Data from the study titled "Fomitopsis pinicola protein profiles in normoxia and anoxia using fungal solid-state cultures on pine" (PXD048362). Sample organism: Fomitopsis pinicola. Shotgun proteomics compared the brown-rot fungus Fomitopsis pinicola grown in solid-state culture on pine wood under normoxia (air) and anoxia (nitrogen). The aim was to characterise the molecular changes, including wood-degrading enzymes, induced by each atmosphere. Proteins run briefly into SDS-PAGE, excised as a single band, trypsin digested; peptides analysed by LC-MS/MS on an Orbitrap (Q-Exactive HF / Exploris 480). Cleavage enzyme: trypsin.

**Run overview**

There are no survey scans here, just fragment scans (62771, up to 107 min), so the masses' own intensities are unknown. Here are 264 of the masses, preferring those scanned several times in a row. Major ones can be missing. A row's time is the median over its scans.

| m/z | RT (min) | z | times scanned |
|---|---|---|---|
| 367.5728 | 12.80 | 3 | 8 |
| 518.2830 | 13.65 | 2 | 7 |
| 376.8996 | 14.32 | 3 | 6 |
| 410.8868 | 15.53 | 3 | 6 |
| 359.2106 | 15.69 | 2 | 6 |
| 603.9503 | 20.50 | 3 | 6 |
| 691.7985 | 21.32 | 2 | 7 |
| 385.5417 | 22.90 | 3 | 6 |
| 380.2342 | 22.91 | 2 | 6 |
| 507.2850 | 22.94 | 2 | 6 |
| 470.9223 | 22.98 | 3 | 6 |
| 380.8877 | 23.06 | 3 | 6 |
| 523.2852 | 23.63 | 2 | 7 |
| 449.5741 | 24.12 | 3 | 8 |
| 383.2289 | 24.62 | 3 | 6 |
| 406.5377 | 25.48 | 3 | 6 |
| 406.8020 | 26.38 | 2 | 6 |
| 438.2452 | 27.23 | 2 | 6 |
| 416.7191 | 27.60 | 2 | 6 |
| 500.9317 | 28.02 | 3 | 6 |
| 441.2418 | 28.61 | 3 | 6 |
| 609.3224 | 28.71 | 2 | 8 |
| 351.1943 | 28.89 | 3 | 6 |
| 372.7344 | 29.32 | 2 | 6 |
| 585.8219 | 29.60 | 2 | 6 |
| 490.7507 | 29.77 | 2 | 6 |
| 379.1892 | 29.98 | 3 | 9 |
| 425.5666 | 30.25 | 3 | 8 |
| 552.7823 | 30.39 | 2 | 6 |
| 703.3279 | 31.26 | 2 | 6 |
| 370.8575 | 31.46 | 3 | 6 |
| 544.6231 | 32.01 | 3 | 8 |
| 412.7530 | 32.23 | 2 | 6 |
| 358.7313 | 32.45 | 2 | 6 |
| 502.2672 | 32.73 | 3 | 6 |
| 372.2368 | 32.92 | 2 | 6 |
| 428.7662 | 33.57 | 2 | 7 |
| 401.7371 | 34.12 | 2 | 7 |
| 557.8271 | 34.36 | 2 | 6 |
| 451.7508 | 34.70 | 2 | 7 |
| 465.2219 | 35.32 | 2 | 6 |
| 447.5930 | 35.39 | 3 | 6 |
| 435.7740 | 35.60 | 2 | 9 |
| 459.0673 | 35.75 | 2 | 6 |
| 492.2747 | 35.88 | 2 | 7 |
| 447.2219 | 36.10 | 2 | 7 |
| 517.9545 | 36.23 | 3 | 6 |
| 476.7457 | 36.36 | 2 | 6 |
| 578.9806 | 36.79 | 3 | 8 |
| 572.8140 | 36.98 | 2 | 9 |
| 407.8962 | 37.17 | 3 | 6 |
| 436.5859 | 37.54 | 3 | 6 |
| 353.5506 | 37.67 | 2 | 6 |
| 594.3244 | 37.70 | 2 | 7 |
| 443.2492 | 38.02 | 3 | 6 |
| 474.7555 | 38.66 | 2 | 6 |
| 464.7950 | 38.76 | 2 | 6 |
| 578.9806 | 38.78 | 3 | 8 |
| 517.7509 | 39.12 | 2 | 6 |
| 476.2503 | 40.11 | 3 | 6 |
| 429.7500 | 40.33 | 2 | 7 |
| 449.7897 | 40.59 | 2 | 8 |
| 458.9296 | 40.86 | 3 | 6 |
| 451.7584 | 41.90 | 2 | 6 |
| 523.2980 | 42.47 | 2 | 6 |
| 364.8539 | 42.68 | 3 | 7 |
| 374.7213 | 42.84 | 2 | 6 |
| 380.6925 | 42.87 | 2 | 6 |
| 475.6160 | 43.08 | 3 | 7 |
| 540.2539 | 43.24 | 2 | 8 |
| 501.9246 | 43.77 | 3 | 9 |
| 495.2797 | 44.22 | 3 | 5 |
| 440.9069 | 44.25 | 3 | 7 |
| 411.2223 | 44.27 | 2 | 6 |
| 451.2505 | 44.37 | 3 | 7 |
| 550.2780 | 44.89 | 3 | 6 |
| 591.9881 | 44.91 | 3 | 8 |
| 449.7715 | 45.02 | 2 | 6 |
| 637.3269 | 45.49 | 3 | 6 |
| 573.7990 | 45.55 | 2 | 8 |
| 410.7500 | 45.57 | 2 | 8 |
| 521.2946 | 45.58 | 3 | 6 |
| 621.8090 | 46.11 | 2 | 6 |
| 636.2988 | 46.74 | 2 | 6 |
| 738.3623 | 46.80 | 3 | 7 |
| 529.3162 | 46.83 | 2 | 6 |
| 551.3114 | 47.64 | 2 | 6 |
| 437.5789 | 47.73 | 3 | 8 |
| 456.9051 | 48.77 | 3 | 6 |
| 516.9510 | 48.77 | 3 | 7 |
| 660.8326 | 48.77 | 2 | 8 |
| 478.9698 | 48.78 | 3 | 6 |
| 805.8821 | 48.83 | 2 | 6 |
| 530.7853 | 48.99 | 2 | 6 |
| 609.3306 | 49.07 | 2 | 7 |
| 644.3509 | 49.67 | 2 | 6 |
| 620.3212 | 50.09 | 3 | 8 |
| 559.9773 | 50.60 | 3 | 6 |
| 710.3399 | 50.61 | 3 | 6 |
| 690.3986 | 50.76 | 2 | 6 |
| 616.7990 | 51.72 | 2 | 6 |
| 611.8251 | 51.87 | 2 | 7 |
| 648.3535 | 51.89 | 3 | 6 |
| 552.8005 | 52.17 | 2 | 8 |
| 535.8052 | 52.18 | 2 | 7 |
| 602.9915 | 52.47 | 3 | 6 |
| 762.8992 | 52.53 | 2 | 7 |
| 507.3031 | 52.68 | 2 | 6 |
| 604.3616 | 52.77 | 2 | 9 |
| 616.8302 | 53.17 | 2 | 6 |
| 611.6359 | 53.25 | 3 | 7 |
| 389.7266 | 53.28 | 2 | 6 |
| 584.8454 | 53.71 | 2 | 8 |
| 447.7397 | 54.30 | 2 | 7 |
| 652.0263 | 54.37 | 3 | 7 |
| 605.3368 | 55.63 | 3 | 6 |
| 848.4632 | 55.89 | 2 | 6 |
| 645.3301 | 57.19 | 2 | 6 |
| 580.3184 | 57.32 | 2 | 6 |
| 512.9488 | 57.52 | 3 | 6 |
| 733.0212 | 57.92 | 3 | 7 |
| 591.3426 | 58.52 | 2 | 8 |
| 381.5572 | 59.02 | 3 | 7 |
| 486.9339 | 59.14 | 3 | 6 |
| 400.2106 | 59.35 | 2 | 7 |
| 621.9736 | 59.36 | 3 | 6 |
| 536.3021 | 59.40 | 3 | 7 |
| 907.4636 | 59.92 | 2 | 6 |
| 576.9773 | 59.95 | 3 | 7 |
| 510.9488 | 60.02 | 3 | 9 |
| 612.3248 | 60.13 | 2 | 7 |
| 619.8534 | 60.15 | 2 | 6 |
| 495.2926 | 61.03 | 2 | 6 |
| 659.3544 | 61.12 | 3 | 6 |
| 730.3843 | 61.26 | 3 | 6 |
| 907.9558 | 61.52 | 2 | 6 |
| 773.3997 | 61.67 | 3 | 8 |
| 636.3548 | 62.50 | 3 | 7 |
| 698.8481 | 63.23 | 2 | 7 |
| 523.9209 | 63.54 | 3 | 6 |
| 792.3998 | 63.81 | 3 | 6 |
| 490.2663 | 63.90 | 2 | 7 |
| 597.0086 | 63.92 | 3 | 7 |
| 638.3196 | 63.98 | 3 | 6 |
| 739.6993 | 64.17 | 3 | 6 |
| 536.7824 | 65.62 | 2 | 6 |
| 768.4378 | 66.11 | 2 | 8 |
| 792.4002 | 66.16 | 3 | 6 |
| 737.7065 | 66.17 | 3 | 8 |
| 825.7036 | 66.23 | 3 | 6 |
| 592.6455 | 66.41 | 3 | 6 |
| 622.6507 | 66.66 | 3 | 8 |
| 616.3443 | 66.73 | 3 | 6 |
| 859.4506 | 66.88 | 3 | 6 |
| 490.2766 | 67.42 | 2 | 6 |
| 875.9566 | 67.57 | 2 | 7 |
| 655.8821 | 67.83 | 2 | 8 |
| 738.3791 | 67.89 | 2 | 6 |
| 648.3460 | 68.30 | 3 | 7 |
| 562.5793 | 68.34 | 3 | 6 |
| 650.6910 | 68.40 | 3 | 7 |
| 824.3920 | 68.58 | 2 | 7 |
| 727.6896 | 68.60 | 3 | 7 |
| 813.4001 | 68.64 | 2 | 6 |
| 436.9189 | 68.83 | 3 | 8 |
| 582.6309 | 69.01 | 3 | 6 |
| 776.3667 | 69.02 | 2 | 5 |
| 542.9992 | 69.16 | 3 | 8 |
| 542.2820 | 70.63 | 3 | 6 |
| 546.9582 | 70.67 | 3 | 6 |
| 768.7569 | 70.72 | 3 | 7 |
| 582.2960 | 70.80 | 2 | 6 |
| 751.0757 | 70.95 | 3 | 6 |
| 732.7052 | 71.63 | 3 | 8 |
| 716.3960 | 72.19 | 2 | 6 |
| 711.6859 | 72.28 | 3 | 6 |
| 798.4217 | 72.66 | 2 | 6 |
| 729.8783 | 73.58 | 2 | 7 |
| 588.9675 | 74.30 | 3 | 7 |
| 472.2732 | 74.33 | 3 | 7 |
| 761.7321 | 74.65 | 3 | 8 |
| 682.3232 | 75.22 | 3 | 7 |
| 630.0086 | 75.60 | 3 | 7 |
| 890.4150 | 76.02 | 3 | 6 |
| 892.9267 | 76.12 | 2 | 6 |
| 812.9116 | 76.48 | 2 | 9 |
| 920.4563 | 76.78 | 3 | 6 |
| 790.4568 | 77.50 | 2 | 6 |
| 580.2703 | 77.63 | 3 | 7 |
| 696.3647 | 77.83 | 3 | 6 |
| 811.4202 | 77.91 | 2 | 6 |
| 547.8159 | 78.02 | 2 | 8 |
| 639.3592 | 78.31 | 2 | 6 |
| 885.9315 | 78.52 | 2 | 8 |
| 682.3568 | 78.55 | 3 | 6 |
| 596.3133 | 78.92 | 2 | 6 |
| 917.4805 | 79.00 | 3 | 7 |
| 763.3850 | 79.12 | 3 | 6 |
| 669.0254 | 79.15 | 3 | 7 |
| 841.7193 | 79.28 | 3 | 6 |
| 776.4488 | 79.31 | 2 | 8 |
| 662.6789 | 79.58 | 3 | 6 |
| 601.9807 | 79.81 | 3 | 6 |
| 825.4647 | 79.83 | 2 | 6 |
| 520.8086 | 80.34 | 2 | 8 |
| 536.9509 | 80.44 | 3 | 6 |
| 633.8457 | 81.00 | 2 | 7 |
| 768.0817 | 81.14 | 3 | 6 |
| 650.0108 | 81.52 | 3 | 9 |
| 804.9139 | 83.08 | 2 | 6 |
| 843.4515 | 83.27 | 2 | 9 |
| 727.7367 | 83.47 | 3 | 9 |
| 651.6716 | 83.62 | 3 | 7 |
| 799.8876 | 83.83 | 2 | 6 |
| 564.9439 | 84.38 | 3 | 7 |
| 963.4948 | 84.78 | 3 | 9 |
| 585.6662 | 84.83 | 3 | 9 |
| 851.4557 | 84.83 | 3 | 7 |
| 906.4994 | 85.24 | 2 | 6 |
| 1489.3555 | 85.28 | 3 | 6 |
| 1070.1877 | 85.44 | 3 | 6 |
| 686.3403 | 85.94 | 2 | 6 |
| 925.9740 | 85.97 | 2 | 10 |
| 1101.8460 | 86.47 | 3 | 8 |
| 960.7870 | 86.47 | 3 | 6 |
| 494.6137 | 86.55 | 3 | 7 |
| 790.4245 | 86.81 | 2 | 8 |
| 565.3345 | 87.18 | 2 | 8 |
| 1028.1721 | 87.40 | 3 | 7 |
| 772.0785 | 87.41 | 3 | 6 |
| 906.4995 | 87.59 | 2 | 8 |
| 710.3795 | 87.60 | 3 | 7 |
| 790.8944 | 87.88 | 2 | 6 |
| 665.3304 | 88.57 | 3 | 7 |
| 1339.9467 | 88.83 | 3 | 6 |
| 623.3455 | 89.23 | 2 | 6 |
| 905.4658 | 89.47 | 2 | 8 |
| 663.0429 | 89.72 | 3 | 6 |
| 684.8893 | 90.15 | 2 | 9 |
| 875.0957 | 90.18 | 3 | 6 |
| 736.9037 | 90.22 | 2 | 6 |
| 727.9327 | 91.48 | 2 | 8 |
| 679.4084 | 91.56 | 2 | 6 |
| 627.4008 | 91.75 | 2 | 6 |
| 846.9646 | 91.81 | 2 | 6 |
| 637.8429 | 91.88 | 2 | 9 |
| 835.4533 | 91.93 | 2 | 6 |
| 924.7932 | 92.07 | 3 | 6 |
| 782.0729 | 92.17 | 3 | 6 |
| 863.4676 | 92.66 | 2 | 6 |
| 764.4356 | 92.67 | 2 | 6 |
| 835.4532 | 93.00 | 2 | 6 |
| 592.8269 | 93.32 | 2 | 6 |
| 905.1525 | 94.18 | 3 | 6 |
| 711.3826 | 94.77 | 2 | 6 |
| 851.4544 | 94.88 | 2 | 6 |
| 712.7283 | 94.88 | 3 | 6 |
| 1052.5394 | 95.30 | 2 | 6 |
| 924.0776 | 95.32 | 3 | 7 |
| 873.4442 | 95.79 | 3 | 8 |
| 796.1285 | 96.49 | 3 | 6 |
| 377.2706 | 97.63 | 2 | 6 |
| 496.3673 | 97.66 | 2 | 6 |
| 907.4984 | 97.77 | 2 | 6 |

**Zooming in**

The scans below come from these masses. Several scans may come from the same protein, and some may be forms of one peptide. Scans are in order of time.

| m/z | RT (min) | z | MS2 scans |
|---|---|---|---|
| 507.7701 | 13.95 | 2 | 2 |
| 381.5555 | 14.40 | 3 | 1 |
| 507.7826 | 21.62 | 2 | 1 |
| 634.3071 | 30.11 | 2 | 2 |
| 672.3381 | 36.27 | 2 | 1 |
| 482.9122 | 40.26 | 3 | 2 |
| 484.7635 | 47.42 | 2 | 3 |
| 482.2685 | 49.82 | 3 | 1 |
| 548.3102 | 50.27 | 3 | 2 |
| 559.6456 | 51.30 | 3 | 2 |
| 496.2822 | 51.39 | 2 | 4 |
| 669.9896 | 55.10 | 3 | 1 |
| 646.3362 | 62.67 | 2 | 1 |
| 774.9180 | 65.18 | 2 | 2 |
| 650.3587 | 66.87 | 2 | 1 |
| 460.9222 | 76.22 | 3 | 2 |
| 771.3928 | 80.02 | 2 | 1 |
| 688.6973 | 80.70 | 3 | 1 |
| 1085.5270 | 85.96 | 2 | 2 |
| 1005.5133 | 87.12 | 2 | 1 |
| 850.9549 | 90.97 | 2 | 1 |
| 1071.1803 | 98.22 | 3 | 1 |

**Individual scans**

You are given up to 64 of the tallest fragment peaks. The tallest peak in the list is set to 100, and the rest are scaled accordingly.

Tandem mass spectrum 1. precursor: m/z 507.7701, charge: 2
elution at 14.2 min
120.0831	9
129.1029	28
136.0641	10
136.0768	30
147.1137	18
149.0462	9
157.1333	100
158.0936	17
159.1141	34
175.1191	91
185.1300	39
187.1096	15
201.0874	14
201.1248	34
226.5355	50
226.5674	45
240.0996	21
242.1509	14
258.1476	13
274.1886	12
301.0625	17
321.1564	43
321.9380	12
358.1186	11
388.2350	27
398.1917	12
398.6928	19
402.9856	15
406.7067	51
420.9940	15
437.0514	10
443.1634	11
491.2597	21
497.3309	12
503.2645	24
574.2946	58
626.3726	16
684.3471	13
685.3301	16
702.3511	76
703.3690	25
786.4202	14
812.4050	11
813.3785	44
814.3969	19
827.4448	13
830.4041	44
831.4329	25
Best candidate: ALQQADNVR
Probability correct: 99%
Protein: RNA helicase (FOMPIDRAFT_1147083, S8E5H6, Fomitopsis schrenkii)
Peak assignments:
a_2	157.1333
y_1-NH3	158.0936
y_1	175.1191
b_2	185.1300
internal LQ	242.1509
y_2	274.1886
y_3	388.2350
y_7-H2O²⁺	406.7067
y_4	503.2645
y_5	574.2946
y_6-H2O	684.3471
y_6-NH3	685.3301
y_6	702.3511
y_7-H2O	812.4050
y_7-NH3	813.3785
y_7	830.4041

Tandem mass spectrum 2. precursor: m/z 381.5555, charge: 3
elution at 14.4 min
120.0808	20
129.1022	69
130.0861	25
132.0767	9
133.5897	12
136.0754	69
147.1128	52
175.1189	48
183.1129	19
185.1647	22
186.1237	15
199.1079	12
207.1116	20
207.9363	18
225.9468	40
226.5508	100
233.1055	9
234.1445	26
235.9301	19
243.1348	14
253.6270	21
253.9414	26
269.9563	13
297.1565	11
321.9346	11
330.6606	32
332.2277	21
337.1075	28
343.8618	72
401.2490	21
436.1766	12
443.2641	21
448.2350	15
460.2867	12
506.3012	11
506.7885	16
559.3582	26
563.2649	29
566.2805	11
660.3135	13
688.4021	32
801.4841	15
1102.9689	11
Best candidate: GGQVLEVQGKK
Probability correct: 99%
Protein: Vacuolar proton pump subunit B (FOMPIDRAFT_1021534, S8EQK6, Fomitopsis schrenkii)
Peak assignments:
y_1-H2O	129.1022
y_1-NH3	130.0861
y_1	147.1128
y_3	332.2277
y_7²⁺	401.2490
y_4-NH3	443.2641
y_4	460.2867
y_9-NH3²⁺	506.3012
y_5	559.3582
y_6	688.4021
y_7	801.4841

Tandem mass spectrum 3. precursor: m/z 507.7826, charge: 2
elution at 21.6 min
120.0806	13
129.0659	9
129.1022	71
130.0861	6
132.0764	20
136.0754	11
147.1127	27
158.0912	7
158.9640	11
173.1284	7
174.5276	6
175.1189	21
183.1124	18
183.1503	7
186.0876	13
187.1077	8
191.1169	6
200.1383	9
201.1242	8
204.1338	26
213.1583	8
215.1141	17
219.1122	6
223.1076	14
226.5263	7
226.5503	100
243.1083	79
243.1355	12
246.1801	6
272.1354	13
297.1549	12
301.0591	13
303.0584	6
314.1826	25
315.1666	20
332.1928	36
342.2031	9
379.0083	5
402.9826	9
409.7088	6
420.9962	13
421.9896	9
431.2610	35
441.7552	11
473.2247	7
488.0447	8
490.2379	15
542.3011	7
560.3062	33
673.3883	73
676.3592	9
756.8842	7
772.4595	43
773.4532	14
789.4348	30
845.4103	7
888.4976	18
Against scan 2, the neutral mass is about 128.09 Da lighter. The peaks in common include that scan's y_1. Shifted by that mass: scan 2's y_3 to 204.1338 (y_2 here), y_4 to 332.1928 (y_3 here), y_5 to 431.2610 (y_4 here), y_6 to 560.3062 (y_5 here), y_7 to 673.3883 (y_6 here).
Best candidate: GGQVLEVQGK
Probability correct: 99%
Protein: Vacuolar proton pump subunit B (FOMPIDRAFT_1021534, S8EQK6, Fomitopsis schrenkii)
Peak assignments:
y_1-H2O	129.1022
y_1-NH3	130.0861
y_1	147.1127
internal GQ-CO	158.0912
internal GQ	186.0876
y_2-NH3	187.1077
y_2	204.1338
internal VL	213.1583
a_3	215.1141
b_3	243.1083
internal LE	243.1355
y_3-H2O	314.1826
y_3-NH3	315.1666
y_3	332.1928
internal VLE	342.2031
y_4	431.2610
y_8-H2O²⁺	441.7552
y_5	560.3062
y_6	673.3883
y_7	772.4595

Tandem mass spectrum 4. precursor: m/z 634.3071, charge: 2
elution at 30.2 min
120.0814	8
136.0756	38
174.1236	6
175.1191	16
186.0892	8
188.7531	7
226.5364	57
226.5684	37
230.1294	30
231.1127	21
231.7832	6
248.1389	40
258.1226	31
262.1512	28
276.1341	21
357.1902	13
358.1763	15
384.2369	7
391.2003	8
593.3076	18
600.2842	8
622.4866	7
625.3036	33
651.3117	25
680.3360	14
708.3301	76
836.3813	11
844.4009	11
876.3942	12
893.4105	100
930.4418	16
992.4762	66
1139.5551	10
Best candidate: QFVGQGPYESR
Probability correct: 99%
Protein: Vacuolar proton pump subunit B (FOMPIDRAFT_1021534, S8EQK6, Fomitopsis schrenkii)
Peak assignments:
Imm-F	120.0814
Imm-Y	136.0756
y_1	175.1191
internal GQ	186.0892
a_2	248.1389
b_2-H2O	258.1226
y_2	262.1512
b_2	276.1341
b_3-H2O	357.1902
b_3-NH3	358.1763
y_3	391.2003
b_6-NH3	600.2842
precursor-H2O²⁺	625.3036
y_5	651.3117
y_6	708.3301
y_7	836.3813
y_8-NH3	876.3942
y_8	893.4105
y_9	992.4762
y_10	1139.5551

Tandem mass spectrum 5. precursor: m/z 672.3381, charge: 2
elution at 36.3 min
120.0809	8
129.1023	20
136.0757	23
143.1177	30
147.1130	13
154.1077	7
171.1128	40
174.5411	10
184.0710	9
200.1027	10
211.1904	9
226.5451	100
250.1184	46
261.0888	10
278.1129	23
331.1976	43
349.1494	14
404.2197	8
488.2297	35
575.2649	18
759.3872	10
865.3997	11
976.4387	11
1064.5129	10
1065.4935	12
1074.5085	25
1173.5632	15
Best candidate: AVVGEEALSPEDK
Probability correct: 99%
Protein: Vacuolar proton pump subunit B (FOMPIDRAFT_1021534, S8EQK6, Fomitopsis schrenkii)
Peak assignments:
y_1-H2O	129.1023
a_2	143.1177
y_1	147.1130
b_2	171.1128
y_4	488.2297
y_5	575.2649
y_7	759.3872
b_11-H2O	1064.5129
y_11	1173.5632

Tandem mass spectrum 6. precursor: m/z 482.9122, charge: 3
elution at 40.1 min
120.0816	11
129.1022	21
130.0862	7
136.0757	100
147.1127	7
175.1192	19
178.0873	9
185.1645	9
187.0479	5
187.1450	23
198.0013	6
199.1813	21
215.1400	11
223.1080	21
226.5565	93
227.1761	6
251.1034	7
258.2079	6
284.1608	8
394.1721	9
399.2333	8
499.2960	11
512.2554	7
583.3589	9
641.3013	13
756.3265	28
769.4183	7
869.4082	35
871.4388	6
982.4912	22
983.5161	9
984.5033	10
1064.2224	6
Best candidate: YSTIILDEAHER
Probability correct: 99%
Protein: RNA helicase (FOMPIDRAFT_1147083, S8E5H6, Fomitopsis schrenkii)
Peak assignments:
Imm-Y	136.0757
y_1	175.1192
internal TI-CO	187.1450
internal II-CO	199.1813
internal TI	215.1400
a_2	223.1080
internal II	227.1761
b_2	251.1034
y_4	512.2554
y_5	641.3013
y_6	756.3265
y_7	869.4082
y_8	982.4912

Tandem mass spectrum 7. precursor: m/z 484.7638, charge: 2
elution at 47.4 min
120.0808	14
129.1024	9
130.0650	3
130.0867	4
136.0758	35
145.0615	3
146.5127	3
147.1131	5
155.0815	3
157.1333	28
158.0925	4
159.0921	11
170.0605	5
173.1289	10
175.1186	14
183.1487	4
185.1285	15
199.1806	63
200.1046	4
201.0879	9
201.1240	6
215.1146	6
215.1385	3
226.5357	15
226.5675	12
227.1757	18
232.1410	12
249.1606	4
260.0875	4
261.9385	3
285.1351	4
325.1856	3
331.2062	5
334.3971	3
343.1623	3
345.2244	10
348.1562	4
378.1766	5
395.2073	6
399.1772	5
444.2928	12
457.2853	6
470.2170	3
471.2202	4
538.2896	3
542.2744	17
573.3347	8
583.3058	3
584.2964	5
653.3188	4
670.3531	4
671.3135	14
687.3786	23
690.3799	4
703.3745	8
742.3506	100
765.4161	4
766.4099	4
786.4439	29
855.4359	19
Best candidate: IIAEFYGR
Probability correct: 99%
Protein: Vacuolar proton pump subunit B (FOMPIDRAFT_1021534, S8EQK6, Fomitopsis schrenkii)
Peak assignments:
Imm-F	120.0808
Imm-Y	136.0758
internal IA-CO	157.1333
y_1-NH3	158.0925
y_1	175.1186
internal IA	185.1285
a_2	199.1806
internal AE	201.0879
y_2-NH3	215.1146
b_2	227.1757
y_2	232.1410
internal AEF	348.1562
y_3-NH3	378.1766
y_3	395.2073
y_4	542.2744
y_5	671.3135
y_6	742.3506
y_7	855.4359
Likely also present: FHNALYSGDVLGR, 3+, precursor 483.58. Ions: b_2 285.1351, y_3 345.2244, b_3 399.1772, y_4 444.2928, b_4 470.2170, y_7 703.3745

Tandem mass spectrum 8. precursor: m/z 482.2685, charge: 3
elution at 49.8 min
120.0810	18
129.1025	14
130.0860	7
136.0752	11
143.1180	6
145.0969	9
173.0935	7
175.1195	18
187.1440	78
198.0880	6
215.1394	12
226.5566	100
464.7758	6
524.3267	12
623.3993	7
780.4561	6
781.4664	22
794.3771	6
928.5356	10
Best candidate: TLGTGSFGTVHLVR
Probability correct: 90%
Protein: cAMP-dependent protein kinase (FOMPIDRAFT_38682, S8FM88, Fomitopsis schrenkii)
Peak assignments:
Imm-F	120.0810
y_1	175.1195
a_2	187.1440
b_2	215.1394
y_8²⁺	464.7758
y_4	524.3267
y_5	623.3993
y_7	781.4664
y_8	928.5356

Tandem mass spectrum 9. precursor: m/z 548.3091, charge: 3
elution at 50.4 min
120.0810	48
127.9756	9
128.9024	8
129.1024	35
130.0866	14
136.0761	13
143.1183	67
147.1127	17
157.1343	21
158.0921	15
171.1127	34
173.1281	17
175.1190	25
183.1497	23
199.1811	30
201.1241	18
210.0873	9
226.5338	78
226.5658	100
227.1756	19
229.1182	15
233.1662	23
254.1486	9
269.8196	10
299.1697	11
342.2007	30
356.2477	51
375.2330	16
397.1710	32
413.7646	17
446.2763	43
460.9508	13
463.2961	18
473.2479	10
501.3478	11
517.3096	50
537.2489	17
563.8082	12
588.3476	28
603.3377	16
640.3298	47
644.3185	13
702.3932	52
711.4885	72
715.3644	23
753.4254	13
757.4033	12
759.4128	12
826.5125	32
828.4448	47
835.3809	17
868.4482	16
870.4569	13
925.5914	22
Best candidate: LSDKELAAINAAAVTR
Probability correct: 50%
Competing matches: ISDKELAAINAAAVTR (prob. 50%)
Protein: Vacuolar proton pump subunit B (FOMPIDRAFT_1021534, S8EQK6, Fomitopsis schrenkii)
Peak assignments for the leading candidate:
y_1-NH3	158.0921
a_2	173.1281
y_1	175.1190
b_2	201.1241
internal AIN	299.1697
y_3	375.2330
y_4	446.2763
y_5	517.3096
b_11²⁺	563.8082
y_6	588.3476
y_7	702.3932
b_7	757.4033
b_8	828.4448

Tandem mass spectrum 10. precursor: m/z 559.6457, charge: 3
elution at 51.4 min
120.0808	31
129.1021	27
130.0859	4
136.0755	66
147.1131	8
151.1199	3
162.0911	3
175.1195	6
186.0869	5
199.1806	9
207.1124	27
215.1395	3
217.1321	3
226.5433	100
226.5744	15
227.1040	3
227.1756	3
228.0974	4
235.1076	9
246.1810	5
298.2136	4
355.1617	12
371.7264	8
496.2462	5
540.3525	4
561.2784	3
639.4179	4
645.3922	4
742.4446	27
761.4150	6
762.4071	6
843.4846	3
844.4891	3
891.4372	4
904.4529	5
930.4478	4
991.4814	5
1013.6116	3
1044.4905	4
Best candidate: KAIVQVFEGTSGVDVK
Probability correct: 90%
Protein: Vacuolar proton pump subunit B (FOMPIDRAFT_1021534, S8EQK6, Fomitopsis schrenkii)
Peak assignments:
Imm-F	120.0808
y_1-H2O	129.1021
y_1-NH3	130.0859
y_1	147.1131
y_2	246.1810
b_5	540.3525
b_6	639.4179
y_8	762.4071
y_9	891.4372

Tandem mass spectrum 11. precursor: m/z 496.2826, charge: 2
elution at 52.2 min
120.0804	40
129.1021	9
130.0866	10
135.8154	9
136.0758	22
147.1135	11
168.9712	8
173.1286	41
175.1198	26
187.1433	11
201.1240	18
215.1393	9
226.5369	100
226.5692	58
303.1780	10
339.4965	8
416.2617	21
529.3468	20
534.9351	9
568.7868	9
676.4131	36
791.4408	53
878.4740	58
Best candidate: LSDFIIQR
Probability correct: 99%
Protein: cAMP-dependent protein kinase (FOMPIDRAFT_38682, S8FM88, Fomitopsis schrenkii)
Peak assignments:
Imm-F	120.0804
a_2	173.1286
y_1	175.1198
b_2	201.1240
y_2	303.1780
y_3	416.2617
y_4	529.3468
y_5	676.4131
y_6	791.4408
y_7	878.4740

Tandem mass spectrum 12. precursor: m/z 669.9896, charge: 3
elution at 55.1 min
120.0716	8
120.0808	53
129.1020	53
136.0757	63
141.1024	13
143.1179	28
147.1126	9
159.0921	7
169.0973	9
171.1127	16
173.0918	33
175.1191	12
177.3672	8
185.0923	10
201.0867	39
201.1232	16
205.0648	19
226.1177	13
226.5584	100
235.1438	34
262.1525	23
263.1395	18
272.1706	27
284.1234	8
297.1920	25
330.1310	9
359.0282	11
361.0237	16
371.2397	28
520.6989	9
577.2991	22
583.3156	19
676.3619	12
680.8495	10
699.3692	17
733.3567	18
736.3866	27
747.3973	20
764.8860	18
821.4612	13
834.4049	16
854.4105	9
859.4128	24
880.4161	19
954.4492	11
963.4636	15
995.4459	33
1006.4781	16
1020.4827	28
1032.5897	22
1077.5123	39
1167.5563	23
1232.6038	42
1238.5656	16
Best candidate: AEYDPAKPC[Carbamidomethyl]VEAVLDSSR with an M+1 precursor
Probability correct: 99%
Protein: NECAP PHear domain-containing protein (FOMPIDRAFT_1024413, S8FL39, Fomitopsis schrenkii)
Peak assignments:
Imm-Y	136.0757
a_2	173.0918
y_1	175.1191
b_2	201.0867
y_2	262.1525
internal DPA	284.1234
internal PAK	297.1920
y_5	577.2991
y_6	676.3619
y_12²⁺	680.8495
y_7	747.3973
y_14²⁺	764.8860
b_8-H2O	854.4105
y_8-NH3	859.4128
y_11	1232.6038

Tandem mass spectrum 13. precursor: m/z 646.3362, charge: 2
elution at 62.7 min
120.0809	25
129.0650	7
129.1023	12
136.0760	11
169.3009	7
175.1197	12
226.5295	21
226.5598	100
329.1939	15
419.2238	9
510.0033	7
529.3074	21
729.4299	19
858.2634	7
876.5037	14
Best candidate: EGQTFSISIPGR
Probability correct: 90%
Protein: NECAP PHear domain-containing protein (FOMPIDRAFT_1024413, S8FL39, Fomitopsis schrenkii)
Peak assignments:
Imm-F	120.0809
y_1	175.1197
y_3	329.1939
y_5	529.3074
y_7	729.4299
y_8	876.5037

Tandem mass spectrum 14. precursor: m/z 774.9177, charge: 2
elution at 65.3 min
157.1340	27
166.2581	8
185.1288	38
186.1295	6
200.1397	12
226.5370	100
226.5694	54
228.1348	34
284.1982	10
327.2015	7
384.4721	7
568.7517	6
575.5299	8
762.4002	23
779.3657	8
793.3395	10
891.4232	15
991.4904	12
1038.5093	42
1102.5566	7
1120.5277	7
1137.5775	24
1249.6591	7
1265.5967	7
Best candidate: AIVQVFEGTSGVDVK
Probability correct: 90%
Protein: Vacuolar proton pump subunit B (FOMPIDRAFT_1021534, S8EQK6, Fomitopsis schrenkii)
Peak assignments:
a_2	157.1340
b_2	185.1288
b_3	284.1982
internal VQV	327.2015
y_8	762.4002
y_10	1038.5093
y_11	1137.5775

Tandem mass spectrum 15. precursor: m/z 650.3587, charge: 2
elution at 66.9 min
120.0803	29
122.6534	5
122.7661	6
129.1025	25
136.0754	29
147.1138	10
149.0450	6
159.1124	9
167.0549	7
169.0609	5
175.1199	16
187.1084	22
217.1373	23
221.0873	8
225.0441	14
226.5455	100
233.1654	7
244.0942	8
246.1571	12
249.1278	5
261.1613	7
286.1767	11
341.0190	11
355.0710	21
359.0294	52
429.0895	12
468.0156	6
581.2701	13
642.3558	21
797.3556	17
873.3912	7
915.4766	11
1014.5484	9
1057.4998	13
Best candidate: SVVVC[Carbamidomethyl]LPAIDAR
Probability correct: 99%
Protein: DUF1776-domain-containing protein (DAEQUDRAFT_709459, A0A165QPF8, Daedalea quercina)
Peak assignments:
a_2	159.1124
y_1	175.1199
b_2	187.1084
y_2	246.1571
b_3	286.1767
y_6	642.3558
y_8	915.4766
y_9	1014.5484

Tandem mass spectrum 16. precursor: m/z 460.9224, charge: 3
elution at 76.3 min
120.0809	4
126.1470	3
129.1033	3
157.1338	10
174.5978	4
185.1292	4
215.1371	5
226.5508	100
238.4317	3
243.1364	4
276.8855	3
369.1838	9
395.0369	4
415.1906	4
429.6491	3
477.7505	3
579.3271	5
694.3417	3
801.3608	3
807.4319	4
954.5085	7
Best candidate: LALEFLDKFER
Probability correct: 99%
Protein: Vacuolar proton pump subunit B (FOMPIDRAFT_1021534, S8EQK6, Fomitopsis schrenkii)
Peak assignments:
Imm-F	120.0809
a_2	157.1338
b_2	185.1292
y_7²⁺	477.7505
y_4	579.3271
y_5	694.3417
y_6	807.4319
y_7	954.5085

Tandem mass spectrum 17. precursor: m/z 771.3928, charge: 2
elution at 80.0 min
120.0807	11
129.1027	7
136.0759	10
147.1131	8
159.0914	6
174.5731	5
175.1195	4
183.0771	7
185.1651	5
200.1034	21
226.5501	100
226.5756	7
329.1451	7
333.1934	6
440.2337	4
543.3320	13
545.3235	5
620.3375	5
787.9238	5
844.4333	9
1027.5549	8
Best candidate: AQEWGDLAQPLWK
Probability correct: 99%
Protein: NECAP PHear domain-containing protein (FOMPIDRAFT_1024413, S8FL39, Fomitopsis schrenkii)
Peak assignments:
y_1-H2O	129.1027
y_1	147.1131
Imm-W	159.0914
b_2-NH3	183.0771
b_2	200.1034
b_3	329.1451
y_2	333.1934
y_4	543.3320
y_9	1027.5549

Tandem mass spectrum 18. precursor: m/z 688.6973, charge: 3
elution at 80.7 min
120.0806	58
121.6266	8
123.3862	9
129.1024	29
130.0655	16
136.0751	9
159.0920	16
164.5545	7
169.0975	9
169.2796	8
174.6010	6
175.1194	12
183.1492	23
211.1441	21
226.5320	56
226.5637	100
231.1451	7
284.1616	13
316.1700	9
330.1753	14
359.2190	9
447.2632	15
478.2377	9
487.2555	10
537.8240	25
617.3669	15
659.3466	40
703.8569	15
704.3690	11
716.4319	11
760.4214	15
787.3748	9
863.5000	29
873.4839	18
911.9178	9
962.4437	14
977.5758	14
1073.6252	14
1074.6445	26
Best candidate: FPSYNEIVQLTLPDGSKR
Probability correct: 60%
Competing matches: other (prob. 40%)
Protein: Vacuolar proton pump subunit B (FOMPIDRAFT_1021534, S8EQK6, Fomitopsis schrenkii), if the peptide is right
Peak assignments:
Imm-F	120.0806
Imm-Y	136.0751
y_1	175.1194
y_6²⁺	330.1753
y_4	447.2632
y_6	659.3466
y_8	873.4839

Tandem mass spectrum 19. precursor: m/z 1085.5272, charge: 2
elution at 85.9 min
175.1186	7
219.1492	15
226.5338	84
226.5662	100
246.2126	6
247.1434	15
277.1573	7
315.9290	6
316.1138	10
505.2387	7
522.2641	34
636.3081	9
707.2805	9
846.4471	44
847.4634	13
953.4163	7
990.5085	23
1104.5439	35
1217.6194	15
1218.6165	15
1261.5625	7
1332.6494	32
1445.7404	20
Best candidate: VFAEDYLDINGSPINPYSR
Probability correct: 99%
Protein: Vacuolar proton pump subunit B (FOMPIDRAFT_1021534, S8EQK6, Fomitopsis schrenkii)
Peak assignments:
y_1	175.1186
a_2	219.1492
b_2	247.1434
internal AED	316.1138
y_4-NH3	505.2387
y_4	522.2641
y_5	636.3081
y_7	846.4471
b_8	953.4163
y_9	990.5085
y_10	1104.5439
y_11	1217.6194
y_11 13C	1218.6165
y_12	1332.6494
y_13	1445.7404

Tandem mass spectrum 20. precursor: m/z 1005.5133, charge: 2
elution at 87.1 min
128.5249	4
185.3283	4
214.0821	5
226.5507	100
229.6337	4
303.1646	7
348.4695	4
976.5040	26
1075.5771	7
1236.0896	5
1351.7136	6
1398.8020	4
Best candidate: SSGVSIQFEVPNTGELFAK
Probability correct: 60%
Competing matches: other (prob. 40%)
Protein: NECAP PHear domain-containing protein (FOMPIDRAFT_1024413, S8FL39, Fomitopsis schrenkii), if the peptide is right
Peak assignments:
b_3-H2O	214.0821
y_9	976.5040
y_10	1075.5771
y_12	1351.7136

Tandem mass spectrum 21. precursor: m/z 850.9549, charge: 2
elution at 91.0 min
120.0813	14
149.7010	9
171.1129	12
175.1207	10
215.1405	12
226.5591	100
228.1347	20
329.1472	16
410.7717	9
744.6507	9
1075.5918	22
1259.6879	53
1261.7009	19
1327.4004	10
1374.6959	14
Best candidate: IGGVDPSPEYVLLWR
Probability correct: 90%
Protein: PH domain-containing protein (FOMPIDRAFT_1131897, S8DR23, Fomitopsis schrenkii)
Peak assignments:
b_2	171.1129
y_1	175.1207
b_3	228.1347
internal GGVD	329.1472
y_8	1075.5918
y_10	1259.6879
y_11	1374.6959

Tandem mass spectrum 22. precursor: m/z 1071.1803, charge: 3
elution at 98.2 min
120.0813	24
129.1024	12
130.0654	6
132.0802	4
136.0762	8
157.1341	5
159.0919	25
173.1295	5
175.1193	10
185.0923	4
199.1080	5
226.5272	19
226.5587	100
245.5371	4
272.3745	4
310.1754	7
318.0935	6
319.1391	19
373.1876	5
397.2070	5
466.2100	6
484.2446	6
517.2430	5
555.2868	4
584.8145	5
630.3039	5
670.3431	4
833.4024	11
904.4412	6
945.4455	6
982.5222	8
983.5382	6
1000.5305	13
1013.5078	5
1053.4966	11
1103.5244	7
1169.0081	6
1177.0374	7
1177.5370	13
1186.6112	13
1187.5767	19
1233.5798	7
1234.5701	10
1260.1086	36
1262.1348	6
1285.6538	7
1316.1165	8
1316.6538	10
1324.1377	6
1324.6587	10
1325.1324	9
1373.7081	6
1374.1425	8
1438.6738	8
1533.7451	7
Best candidate: NGFFVQPGGSDYYLRPEVLESNFYAWR
Probability correct: 60%
Competing matches: other (prob. 40%)
Protein: alpha-1,2-Mannosidase (FOMPIDRAFT_59833, S8E667, Fomitopsis schrenkii), if the peptide is right
Peak assignments:
Imm-F	120.0813
Imm-Y	136.0762
Imm-W	159.0919
y_1	175.1193
b_3	319.1391
b_4	466.2100
b_9	904.4412
y_21²⁺	1260.1086
y_22²⁺	1324.1377

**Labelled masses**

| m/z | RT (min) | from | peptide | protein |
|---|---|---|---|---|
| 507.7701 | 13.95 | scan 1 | ALQQADNVR | RNA helicase (S8E5H6) |
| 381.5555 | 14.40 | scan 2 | GGQVLEVQGKK | Vacuolar proton pump subunit B (S8EQK6) |
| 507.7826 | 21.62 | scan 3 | GGQVLEVQGK | Vacuolar proton pump subunit B (S8EQK6) |
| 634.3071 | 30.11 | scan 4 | QFVGQGPYESR | Vacuolar proton pump subunit B (S8EQK6) |
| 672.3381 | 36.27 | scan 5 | AVVGEEALSPEDK | Vacuolar proton pump subunit B (S8EQK6) |
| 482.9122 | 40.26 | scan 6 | YSTIILDEAHER | RNA helicase (S8E5H6) |
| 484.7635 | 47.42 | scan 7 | IIAEFYGR | Vacuolar proton pump subunit B (S8EQK6) |
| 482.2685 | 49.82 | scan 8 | TLGTGSFGTVHLVR | cAMP-dependent protein kinase (S8FM88) |
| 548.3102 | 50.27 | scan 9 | LSDKELAAINAAAVTR (I or L uncertain) | Vacuolar proton pump subunit B (S8EQK6) |
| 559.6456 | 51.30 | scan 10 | KAIVQVFEGTSGVDVK | Vacuolar proton pump subunit B (S8EQK6) |
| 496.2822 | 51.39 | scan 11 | LSDFIIQR | cAMP-dependent protein kinase (S8FM88) |
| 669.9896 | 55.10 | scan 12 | AEYDPAKPC[Carbamidomethyl]VEAVLDSSR with an M+1 precursor | NECAP PHear domain-containing protein (S8FL39) |
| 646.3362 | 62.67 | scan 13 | EGQTFSISIPGR | NECAP PHear domain-containing protein (S8FL39) |
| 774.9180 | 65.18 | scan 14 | AIVQVFEGTSGVDVK | Vacuolar proton pump subunit B (S8EQK6) |
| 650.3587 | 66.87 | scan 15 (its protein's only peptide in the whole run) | SVVVC[Carbamidomethyl]LPAIDAR | DUF1776-domain-containing protein (A0A165QPF8) (rests on one peptide) |
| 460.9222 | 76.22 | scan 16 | LALEFLDKFER | Vacuolar proton pump subunit B (S8EQK6) |
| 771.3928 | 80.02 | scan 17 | AQEWGDLAQPLWK | NECAP PHear domain-containing protein (S8FL39) |
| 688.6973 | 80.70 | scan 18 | FPSYNEIVQLTLPDGSKR (uncertain) | Vacuolar proton pump subunit B (S8EQK6), if the peptide is right |
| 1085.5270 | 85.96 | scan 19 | VFAEDYLDINGSPINPYSR | Vacuolar proton pump subunit B (S8EQK6) |
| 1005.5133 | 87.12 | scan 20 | SSGVSIQFEVPNTGELFAK (uncertain) | NECAP PHear domain-containing protein (S8FL39), if the peptide is right |
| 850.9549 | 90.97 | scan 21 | IGGVDPSPEYVLLWR | PH domain-containing protein (S8DR23) |
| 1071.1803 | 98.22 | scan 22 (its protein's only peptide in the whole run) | NGFFVQPGGSDYYLRPEVLESNFYAWR (uncertain) | alpha-1,2-Mannosidase (S8E667), if the peptide is right (rests on one peptide) |

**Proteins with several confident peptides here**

- Scans 1 and 6: 2 peptides of RNA helicase (FOMPIDRAFT_1147083, S8E5H6, Fomitopsis schrenkii). These scans cover residues 185-196 and 594-602 of its 782 residues.
- Scans 2, 3, 4, 5, 7, 9, 10, 14, 16 and 19: 10 peptides of Vacuolar proton pump subunit B (FOMPIDRAFT_1021534, S8EQK6, Fomitopsis schrenkii). These scans cover residues 7-22, 68-93, 130-148, 423-457 and 485-492 of its 517 residues. Scan 18 may belong here too.
- Scans 8 and 11: 2 peptides of cAMP-dependent protein kinase (FOMPIDRAFT_38682, S8FM88, Fomitopsis schrenkii). These scans cover residues 22-43 of its 344 residues.
- Scans 12, 13 and 17: 3 peptides of NECAP PHear domain-containing protein (FOMPIDRAFT_1024413, S8FL39, Fomitopsis schrenkii). These scans cover residues 35-47, 75-92 and 159-170 of its 211 residues. Scan 20 may belong here too.